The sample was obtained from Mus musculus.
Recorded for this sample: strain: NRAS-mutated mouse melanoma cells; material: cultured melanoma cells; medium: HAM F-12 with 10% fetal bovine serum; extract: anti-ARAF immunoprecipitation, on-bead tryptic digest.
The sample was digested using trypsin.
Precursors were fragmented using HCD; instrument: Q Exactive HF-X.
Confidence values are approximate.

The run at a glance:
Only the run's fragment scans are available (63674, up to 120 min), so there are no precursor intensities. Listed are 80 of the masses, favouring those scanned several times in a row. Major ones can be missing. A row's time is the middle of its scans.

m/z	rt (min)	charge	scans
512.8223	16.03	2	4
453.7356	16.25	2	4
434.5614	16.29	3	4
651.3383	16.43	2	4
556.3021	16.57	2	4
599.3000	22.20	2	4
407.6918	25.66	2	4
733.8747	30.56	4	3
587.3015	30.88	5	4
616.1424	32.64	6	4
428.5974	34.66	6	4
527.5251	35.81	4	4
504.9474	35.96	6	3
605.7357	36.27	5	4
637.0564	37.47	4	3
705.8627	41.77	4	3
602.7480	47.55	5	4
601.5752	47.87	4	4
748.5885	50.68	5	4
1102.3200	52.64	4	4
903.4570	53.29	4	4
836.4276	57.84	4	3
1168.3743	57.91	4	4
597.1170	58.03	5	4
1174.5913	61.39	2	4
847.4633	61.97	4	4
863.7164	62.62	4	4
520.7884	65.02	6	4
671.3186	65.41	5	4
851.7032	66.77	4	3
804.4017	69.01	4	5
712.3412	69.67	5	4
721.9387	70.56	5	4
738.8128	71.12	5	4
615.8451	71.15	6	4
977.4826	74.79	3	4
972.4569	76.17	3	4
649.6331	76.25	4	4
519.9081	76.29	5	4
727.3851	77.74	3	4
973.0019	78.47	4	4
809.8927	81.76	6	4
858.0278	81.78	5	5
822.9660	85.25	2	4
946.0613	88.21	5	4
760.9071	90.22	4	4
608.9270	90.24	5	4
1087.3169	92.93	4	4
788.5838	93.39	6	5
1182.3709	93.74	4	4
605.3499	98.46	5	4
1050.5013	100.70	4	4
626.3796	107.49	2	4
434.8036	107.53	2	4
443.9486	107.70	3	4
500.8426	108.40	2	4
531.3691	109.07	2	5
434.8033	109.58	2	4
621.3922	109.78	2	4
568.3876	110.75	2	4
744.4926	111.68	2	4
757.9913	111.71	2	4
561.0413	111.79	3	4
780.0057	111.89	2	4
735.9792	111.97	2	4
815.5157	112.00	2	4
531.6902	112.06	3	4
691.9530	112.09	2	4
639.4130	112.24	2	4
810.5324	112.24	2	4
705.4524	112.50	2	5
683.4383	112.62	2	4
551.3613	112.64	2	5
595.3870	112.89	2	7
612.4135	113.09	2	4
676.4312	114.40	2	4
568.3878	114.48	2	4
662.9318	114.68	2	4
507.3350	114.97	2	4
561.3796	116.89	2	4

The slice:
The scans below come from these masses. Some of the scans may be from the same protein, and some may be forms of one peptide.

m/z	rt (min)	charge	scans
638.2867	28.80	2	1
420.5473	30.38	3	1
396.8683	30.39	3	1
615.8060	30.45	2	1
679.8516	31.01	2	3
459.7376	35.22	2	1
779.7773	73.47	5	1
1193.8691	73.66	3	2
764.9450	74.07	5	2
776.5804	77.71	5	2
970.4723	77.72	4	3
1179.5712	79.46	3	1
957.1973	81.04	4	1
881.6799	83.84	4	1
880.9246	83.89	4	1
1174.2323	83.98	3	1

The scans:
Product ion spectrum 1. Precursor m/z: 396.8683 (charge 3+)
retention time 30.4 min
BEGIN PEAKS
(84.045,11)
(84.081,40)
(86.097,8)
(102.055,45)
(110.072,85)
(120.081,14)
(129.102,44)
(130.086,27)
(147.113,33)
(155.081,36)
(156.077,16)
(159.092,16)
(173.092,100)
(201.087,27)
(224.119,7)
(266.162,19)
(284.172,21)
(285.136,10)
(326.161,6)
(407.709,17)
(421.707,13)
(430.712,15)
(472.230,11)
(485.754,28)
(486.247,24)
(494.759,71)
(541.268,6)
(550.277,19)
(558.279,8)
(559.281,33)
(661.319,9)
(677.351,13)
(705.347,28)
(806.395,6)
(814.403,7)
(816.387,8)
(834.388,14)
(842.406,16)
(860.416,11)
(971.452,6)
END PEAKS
Candidate sequences:
1. AEWRNTFHK | 99%
Annotation: [(173.092, "a2"), (110.072, "H immonium"), (494.759, "y7++"), (102.055, "E immonium"), (129.102, "y1-H2O"), (84.081, "K-NH3 immonium"), (147.113, "y1"), (559.281, "y8++"), (485.754, "y7-H2O++"), (201.087, "b2"), (130.086, "y1-NH3"), (486.247, "y7-NH3++"), (284.172, "y2"), (266.162, "y2-H2O"), (550.277, "y8-H2O++"), (159.092, "W immonium"), (120.081, "F immonium"), (84.045, "E-H2O immonium"), (472.230, "internal EWR"), (285.136, "internal FH"), (558.279, "internal WRNT")]

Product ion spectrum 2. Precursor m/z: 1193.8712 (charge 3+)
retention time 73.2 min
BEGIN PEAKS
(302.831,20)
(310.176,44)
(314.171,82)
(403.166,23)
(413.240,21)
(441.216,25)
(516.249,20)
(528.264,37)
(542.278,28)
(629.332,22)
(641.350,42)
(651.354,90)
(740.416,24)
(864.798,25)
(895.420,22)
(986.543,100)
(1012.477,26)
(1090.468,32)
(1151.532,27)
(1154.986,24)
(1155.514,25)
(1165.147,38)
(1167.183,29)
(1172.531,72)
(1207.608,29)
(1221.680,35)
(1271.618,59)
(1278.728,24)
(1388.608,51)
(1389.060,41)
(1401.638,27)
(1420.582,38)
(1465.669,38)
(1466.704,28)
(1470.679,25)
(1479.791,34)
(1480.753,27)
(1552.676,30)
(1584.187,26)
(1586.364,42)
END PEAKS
Candidate sequences:
1. DVVVDLVCY(ph)RRNGHNEMDEPMFTQPLMYK | 45%
2. DVVVDLVCYRRNGHNEMDEPMFT(ph)QPLMYK | 35%
The doubt is over which residue is modified.
Annotation (best match): [(651.354, "y5"), (314.171, "b3"), (310.176, "y2"), (641.350, "b6"), (1420.582, "y22++"), (528.264, "b5"), (1584.187, "y25++"), (441.216, "y3"), (740.416, "b7"), (413.240, "b4")]

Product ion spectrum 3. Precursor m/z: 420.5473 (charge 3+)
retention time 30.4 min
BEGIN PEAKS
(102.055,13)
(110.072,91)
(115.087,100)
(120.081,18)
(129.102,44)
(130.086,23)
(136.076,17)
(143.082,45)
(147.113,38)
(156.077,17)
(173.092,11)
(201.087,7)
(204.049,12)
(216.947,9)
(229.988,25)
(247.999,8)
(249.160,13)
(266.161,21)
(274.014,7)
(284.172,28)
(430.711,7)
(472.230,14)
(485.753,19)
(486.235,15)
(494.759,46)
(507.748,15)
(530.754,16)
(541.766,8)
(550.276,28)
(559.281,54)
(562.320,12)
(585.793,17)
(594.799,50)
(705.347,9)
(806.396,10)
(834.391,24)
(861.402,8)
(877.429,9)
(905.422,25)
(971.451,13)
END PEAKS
Compared with scan 1, this peptide measures about 71.04 Da heavier. Recurring here: scan 1's y1, y2, y7++ and y8++.
Candidate sequences:
1. AAEWRNTFHK | 99%
Annotation: [(115.087, "a2"), (110.072, "H immonium"), (559.281, "y8++"), (594.799, "y9++"), (494.759, "y7++"), (143.082, "b2"), (129.102, "y1-H2O"), (147.113, "y1"), (550.276, "y8-H2O++"), (284.172, "y2"), (130.086, "y1-NH3"), (266.161, "y2-H2O"), (485.753, "y7-H2O++"), (120.081, "F immonium"), (585.793, "y9-H2O++"), (472.230, "internal EWR"), (102.055, "E immonium"), (173.092, "internal AE-CO"), (201.087, "internal AE")]

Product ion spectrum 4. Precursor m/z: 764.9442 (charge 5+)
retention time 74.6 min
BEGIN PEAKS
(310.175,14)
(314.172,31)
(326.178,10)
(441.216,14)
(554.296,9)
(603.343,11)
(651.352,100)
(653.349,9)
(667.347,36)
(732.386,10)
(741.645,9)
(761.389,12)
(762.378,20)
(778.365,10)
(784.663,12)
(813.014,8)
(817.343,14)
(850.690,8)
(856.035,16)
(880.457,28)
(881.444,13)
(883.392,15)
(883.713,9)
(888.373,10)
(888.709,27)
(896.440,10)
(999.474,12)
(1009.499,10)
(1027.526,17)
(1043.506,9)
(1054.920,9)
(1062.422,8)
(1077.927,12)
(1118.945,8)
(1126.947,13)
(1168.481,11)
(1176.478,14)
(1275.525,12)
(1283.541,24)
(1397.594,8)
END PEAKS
Candidate sequences:
1. DVVVDLVC(gsh)YRRNGHNEM(ox)DEPMFTQPLMYK | 25%
Annotation: [(651.352, "y5"), (314.172, "b3"), (880.457, "y7"), (1283.541, "b19++"), (762.378, "y6-NH3"), (1027.526, "y8"), (856.035, "b19+++"), (310.175, "y2"), (441.216, "y3"), (326.178, "y5++"), (554.296, "y4"), (813.014, "b18+++"), (1397.594, "b21++")]

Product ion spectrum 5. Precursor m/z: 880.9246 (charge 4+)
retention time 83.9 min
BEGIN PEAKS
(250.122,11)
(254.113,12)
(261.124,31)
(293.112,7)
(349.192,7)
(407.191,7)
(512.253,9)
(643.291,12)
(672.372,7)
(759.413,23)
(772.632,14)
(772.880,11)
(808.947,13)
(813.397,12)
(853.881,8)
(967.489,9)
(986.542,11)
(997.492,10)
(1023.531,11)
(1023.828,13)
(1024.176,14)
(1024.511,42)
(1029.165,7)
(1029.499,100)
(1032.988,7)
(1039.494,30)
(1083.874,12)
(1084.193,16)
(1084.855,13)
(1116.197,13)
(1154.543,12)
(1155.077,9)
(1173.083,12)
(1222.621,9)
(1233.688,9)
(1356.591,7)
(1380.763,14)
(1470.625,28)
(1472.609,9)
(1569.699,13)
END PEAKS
Candidate sequences:
1. SSPYPTDVARVVNAPIFHVNSDDPEAVMYVCK | 90%
Annotation: [(1029.499, "y28+++"), (261.124, "internal PY"), (1039.494, "y9"), (1470.625, "y13"), (1116.197, "y30+++"), (1569.699, "y14"), (254.113, "b3-H2O"), (1083.874, "y29+++"), (813.397, "y7"), (1154.543, "y10"), (643.291, "y5"), (250.122, "y2"), (512.253, "y4"), (967.489, "b18-H2O++"), (853.881, "y15++"), (349.192, "y3"), (1356.591, "y12")]

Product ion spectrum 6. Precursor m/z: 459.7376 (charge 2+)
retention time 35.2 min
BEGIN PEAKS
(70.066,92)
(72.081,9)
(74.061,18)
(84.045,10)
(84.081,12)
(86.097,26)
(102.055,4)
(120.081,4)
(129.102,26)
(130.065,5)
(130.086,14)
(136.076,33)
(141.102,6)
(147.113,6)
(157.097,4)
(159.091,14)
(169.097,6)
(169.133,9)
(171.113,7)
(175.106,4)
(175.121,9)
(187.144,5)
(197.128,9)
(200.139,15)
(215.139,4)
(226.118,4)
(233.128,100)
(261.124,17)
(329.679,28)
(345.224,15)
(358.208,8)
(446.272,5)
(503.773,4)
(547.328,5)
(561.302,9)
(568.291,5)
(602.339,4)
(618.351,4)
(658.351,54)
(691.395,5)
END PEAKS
Candidate sequences:
1. PYPTDVAR | 90%
Annotation: [(233.128, "a2"), (70.066, "P immonium"), (658.351, "y6"), (136.076, "Y immonium"), (329.679, "y6++"), (74.061, "T immonium"), (261.124, "b2"), (345.224, "y3"), (72.081, "V immonium"), (175.121, "y1"), (561.302, "y5"), (171.113, "internal VA")]

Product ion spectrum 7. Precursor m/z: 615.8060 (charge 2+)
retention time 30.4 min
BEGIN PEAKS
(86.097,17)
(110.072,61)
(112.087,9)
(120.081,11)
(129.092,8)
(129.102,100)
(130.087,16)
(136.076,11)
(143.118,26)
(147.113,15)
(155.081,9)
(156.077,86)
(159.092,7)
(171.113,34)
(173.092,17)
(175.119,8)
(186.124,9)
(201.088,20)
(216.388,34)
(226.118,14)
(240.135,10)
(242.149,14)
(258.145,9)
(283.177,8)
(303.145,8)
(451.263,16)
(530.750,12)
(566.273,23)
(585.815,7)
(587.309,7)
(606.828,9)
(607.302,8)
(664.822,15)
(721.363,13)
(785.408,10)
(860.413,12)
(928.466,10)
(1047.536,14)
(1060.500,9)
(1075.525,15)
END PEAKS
Candidate sequences:
1. VAAEWRNTFH | 99%
Annotation: [(156.077, "y1"), (110.072, "H immonium"), (171.113, "b2"), (143.118, "a2"), (566.273, "y9++"), (201.088, "internal AE"), (173.092, "internal AE-CO"), (1075.525, "b9"), (1047.536, "a9"), (242.149, "b3"), (530.750, "y8++"), (860.413, "y6"), (120.081, "F immonium"), (928.466, "b8"), (112.087, "R-NH3 immonium"), (1060.500, "y8"), (303.145, "y2"), (159.092, "W immonium")]

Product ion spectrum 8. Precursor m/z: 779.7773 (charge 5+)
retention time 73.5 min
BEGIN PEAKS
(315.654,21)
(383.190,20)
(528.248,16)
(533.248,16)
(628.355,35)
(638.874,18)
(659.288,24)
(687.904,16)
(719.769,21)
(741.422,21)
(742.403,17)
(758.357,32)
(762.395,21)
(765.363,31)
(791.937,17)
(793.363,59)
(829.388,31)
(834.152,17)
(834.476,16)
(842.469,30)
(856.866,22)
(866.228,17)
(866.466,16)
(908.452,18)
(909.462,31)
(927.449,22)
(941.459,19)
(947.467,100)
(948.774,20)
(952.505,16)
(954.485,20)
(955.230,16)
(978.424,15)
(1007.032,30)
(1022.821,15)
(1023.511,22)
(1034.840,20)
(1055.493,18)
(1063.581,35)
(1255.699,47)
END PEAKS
Candidate sequences:
1. MARSSPYPTDVARVVNAPIFHVNSDDPEAVM(ox)YVCK | 60%
Annotation: [(947.467, "b26+++"), (793.363, "b7"), (758.357, "y6"), (829.388, "y7"), (659.288, "y5"), (315.654, "b6++"), (1034.840, "y28+++"), (908.452, "b17++"), (1055.493, "y9"), (528.248, "y9++"), (533.248, "b5"), (1022.821, "b28+++")]

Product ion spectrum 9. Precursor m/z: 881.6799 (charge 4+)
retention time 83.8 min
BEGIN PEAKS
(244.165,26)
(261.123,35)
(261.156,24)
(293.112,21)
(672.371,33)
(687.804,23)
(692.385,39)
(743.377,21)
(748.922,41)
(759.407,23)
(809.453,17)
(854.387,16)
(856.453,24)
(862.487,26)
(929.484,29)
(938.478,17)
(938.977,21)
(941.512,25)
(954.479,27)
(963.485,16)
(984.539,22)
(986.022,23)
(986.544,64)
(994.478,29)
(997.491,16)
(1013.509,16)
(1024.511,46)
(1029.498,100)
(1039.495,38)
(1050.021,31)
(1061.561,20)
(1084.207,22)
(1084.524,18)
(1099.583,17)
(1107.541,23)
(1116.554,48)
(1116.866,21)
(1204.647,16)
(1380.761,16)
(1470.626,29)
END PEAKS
Candidate sequences:
1. SSPYPTDVARVVNAPIFHVNSDDPEAVMYVCK at M+3 | 55%
Annotation: [(1029.498, "y28+++"), (1039.495, "y9"), (1470.626, "y13"), (963.485, "y26+++")]

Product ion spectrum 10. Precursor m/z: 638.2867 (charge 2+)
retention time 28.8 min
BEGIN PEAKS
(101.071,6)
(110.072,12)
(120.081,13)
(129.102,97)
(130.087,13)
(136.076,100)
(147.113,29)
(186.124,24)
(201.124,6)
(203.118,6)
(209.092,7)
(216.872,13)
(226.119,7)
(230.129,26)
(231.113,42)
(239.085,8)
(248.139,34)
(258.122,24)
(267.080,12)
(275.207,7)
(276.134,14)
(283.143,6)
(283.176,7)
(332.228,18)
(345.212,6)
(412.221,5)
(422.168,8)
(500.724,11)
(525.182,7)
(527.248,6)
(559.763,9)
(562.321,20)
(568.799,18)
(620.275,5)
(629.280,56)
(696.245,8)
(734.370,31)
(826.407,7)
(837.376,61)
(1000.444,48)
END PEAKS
Candidate sequences:
1. QFYCGDTEGKK | 99%
Annotation: [(136.076, "Y immonium"), (129.102, "y1-H2O"), (837.376, "y8"), (629.280, "parent-H2O++"), (1000.444, "y9"), (248.139, "a2"), (734.370, "y7"), (147.113, "y1"), (258.122, "b2-H2O"), (186.124, "internal GK"), (562.321, "y5"), (332.228, "y3"), (276.134, "b2"), (130.087, "y1-NH3"), (120.081, "F immonium"), (267.080, "internal YC"), (500.724, "y9++"), (422.168, "b3-NH3"), (239.085, "internal YC-CO"), (696.245, "b6-H2O"), (525.182, "b4-NH3"), (275.207, "y2"), (101.071, "a1")]

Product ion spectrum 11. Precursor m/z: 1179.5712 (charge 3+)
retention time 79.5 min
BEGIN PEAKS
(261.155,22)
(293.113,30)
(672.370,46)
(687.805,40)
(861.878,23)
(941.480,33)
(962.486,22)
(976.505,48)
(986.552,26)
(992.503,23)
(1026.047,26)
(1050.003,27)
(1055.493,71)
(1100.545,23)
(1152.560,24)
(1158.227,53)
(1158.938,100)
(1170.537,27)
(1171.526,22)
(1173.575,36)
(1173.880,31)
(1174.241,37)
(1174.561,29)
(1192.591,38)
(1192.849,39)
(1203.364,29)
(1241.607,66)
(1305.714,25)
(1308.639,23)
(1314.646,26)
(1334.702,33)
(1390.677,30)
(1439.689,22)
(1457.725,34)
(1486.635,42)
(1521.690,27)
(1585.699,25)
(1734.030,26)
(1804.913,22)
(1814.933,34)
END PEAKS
Compared with scan 5, this peptide measures about 16.02 Da heavier. Moved by the same mass, divided by the ion's charge: that scan's y9 to 1055.493, y13 to 1486.635, y14 to 1585.699, y15++ to 861.878.
Candidate sequences:
1. SSPYPTDVARVVNAPIFHVNSDDPEAVM(ox)YVCK | 90%
Annotation: [(1055.493, "y9"), (1241.607, "b23++"), (976.505, "b18++"), (1486.635, "y13"), (1173.575, "b11"), (1457.725, "b14"), (1814.933, "b17"), (1173.880, "parent-NH3+++"), (1521.690, "y14-CH4SO"), (1170.537, "y10"), (1026.047, "b19++"), (1585.699, "y14"), (861.878, "y15++"), (1439.689, "b27++")]

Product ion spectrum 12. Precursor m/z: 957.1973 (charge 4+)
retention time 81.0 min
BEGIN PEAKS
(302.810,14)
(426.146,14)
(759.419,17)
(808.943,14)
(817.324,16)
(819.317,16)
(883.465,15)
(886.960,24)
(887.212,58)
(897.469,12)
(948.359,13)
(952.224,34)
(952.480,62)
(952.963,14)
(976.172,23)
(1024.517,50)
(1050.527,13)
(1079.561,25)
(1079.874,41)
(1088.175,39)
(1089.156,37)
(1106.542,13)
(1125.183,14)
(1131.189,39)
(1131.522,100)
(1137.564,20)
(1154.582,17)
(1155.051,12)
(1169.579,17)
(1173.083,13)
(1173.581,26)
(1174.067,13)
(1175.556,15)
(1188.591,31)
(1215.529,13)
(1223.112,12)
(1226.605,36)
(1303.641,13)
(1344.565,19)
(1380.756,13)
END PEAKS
Candidate sequences:
1. SSPYPTDVARVVNAPIFHVNSDDPEAVMYVC(gsh)K | 30%
Annotation: [(1131.522, "y28+++ iso1"), (1131.189, "y28+++"), (1173.581, "b11"), (1344.565, "y9"), (817.324, "y4"), (1175.556, "b22-NH3++"), (948.359, "y5")]

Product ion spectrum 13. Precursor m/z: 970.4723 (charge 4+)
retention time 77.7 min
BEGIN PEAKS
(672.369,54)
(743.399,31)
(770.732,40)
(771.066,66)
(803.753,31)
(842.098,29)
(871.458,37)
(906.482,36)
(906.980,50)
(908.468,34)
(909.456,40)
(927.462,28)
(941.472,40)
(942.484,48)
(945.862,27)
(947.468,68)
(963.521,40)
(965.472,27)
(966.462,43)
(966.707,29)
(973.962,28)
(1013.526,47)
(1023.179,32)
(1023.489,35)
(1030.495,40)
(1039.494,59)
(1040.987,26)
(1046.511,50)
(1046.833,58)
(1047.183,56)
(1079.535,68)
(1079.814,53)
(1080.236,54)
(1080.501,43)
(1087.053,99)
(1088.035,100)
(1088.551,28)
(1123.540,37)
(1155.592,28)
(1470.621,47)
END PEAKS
Candidate sequences:
1. MARSSPYPTDVARVVNAPIFHVNSDDPEAVMYVCK | 60%
Annotation: [(1087.053, "b20++"), (1079.535, "b30+++"), (947.468, "b26+++"), (771.066, "b21+++ iso1"), (1039.494, "y9"), (1046.511, "b29+++"), (1470.621, "y13"), (1013.526, "b19++"), (770.732, "b21+++"), (1023.489, "y18-H2O++"), (908.468, "b17++"), (803.753, "b22+++"), (1155.592, "b21++")]

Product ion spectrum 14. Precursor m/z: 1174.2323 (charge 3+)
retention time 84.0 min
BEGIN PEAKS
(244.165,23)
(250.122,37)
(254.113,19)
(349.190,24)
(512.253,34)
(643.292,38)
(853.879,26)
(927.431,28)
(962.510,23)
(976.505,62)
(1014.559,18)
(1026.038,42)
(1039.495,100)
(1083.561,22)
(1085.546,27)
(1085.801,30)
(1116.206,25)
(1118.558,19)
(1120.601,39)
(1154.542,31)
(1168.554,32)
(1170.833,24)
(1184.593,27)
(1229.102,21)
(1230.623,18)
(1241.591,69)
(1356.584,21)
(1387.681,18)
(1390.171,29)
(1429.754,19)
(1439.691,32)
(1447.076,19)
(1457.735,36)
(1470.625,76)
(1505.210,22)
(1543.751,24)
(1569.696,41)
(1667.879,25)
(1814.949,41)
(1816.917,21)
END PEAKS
Same neutral mass as scan 5, at another charge and at about the same time. Recurring here: that scan's y4, y5, y9, y12, y13, y14, y15++ and y30+++.
Candidate sequences:
1. SSPYPTDVARVVNAPIFHVNSDDPEAVMYVCK | 90%
Annotation: [(1039.495, "y9"), (1470.625, "y13"), (1241.591, "b23++"), (976.505, "b18++"), (1026.038, "b19++"), (1569.696, "y14"), (1814.949, "b17"), (643.292, "y5"), (250.122, "y2"), (1457.735, "b14"), (512.253, "y4"), (1168.554, "parent-NH3+++"), (1439.691, "b27++"), (1390.171, "b26++"), (853.879, "y15++"), (1116.206, "y30+++"), (1667.879, "b16"), (349.190, "y3"), (1543.751, "y28++"), (1505.210, "b28++"), (1356.584, "y12"), (254.113, "b3-H2O")]

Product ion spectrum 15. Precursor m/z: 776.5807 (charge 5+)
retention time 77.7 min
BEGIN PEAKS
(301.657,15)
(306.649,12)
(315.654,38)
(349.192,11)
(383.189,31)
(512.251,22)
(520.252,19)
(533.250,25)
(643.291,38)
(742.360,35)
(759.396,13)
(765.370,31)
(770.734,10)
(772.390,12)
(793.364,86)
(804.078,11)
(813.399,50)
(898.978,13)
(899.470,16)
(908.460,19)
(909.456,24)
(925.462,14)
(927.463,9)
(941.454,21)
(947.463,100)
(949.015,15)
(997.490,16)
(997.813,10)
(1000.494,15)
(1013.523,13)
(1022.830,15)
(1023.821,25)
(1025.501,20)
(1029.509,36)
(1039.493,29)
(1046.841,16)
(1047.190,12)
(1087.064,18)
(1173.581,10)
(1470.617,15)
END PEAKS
Compared with scan 14, the neutral mass is about 358.19 Da heavier. Recurring here: that scan's y3, y4, y5, y9 and y13.
Candidate sequences:
1. MARSSPYPTDVARVVNAPIFHVNSDDPEAVMYVCK | 90%
Annotation: [(947.463, "b26+++"), (793.364, "b7"), (813.399, "y7"), (643.291, "y5"), (315.654, "b6++"), (1029.509, "y28+++"), (742.360, "y6"), (765.370, "a7"), (1039.493, "y9"), (533.250, "b5"), (512.251, "y4"), (520.252, "y9++"), (908.460, "b17++"), (1087.064, "b20++"), (1022.830, "b28+++"), (1470.617, "y13"), (1013.523, "b19++"), (306.649, "b6-H2O++"), (349.192, "y3"), (770.734, "b21+++")]

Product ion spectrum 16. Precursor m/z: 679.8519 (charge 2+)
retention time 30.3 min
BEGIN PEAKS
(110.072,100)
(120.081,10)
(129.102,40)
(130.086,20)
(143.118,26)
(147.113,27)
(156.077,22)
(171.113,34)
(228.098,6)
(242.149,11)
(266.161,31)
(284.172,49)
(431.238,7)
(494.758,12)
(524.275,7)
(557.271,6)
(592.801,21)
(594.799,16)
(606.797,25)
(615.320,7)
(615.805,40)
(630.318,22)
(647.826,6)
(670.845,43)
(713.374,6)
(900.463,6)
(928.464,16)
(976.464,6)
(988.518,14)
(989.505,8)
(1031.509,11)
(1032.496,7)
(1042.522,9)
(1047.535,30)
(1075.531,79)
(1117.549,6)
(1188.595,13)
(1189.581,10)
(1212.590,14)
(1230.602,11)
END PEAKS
Against scan 3, this peptide measures about 99.07 Da heavier. The peaks in common include scan 3's y1, y2, y7++ and y9++. Shifted by that mass: that scan's b2 to 242.149 (b3 here).
Candidate sequences:
1. VAAEWRNTFHK | 99%
Annotation: [(110.072, "H immonium"), (1075.531, "b9"), (284.172, "y2"), (670.845, "parent-H2O++"), (129.102, "y1-H2O"), (171.113, "b2"), (266.161, "y2-H2O"), (1047.535, "a9"), (147.113, "y1"), (143.118, "a2"), (606.797, "b10++"), (630.318, "y10++"), (130.086, "y1-NH3"), (928.464, "b8"), (594.799, "y9++"), (988.518, "y7"), (1212.590, "b10"), (1188.595, "y9"), (494.758, "y7++"), (242.149, "b3"), (120.081, "F immonium"), (431.238, "y3"), (1117.549, "y8"), (557.271, "b5"), (713.374, "b6"), (900.463, "a8")]

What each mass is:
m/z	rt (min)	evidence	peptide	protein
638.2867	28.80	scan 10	QFYCGDTEGKK	Ogdh
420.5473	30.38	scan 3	AAEWRNTFHK	Ogdh
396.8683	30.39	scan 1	AEWRNTFHK	Ogdh
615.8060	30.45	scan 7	VAAEWRNTFH	Ogdh
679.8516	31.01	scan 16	VAAEWRNTFHK	Ogdh
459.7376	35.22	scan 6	PYPTDVAR	Ogdh
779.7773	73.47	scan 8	MARSSPYPTDVARVVNAPIFHVNSDDPEAVM(ox)YVCK (uncertain)	Ogdh, if the peptide is right
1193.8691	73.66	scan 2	DVVVDLVCY(ph)RRNGHNEMDEPMFTQPLMYK (only a guess)	Ogdh, if the peptide is right
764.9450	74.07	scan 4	DVVVDLVC(gsh)YRRNGHNEM(ox)DEPMFTQPLMYK (only a guess)	Ogdh, if the peptide is right
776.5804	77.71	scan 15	MARSSPYPTDVARVVNAPIFHVNSDDPEAVMYVCK	Ogdh
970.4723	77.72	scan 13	MARSSPYPTDVARVVNAPIFHVNSDDPEAVMYVCK (uncertain)	Ogdh, if the peptide is right
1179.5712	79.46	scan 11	SSPYPTDVARVVNAPIFHVNSDDPEAVM(ox)YVCK	Ogdh
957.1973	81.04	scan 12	SSPYPTDVARVVNAPIFHVNSDDPEAVMYVC(gsh)K (only a guess)	Ogdh, if the peptide is right
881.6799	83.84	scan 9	SSPYPTDVARVVNAPIFHVNSDDPEAVMYVCK at M+3 (uncertain)	Ogdh, if the peptide is right
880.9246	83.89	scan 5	SSPYPTDVARVVNAPIFHVNSDDPEAVMYVCK	Ogdh
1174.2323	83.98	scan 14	SSPYPTDVARVVNAPIFHVNSDDPEAVMYVCK	Ogdh

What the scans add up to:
- Scans 1, 3, 5, 6, 7, 10, 11, 14, 15 and 16: 8 peptides of 2-oxoglutarate dehydrogenase complex component E1 (Ogdh, Q60597). These scans cover residues 392-402 and 454-499 of its 1023 residues. Scans 2, 4, 8, 9, 12 and 13 may belong here too.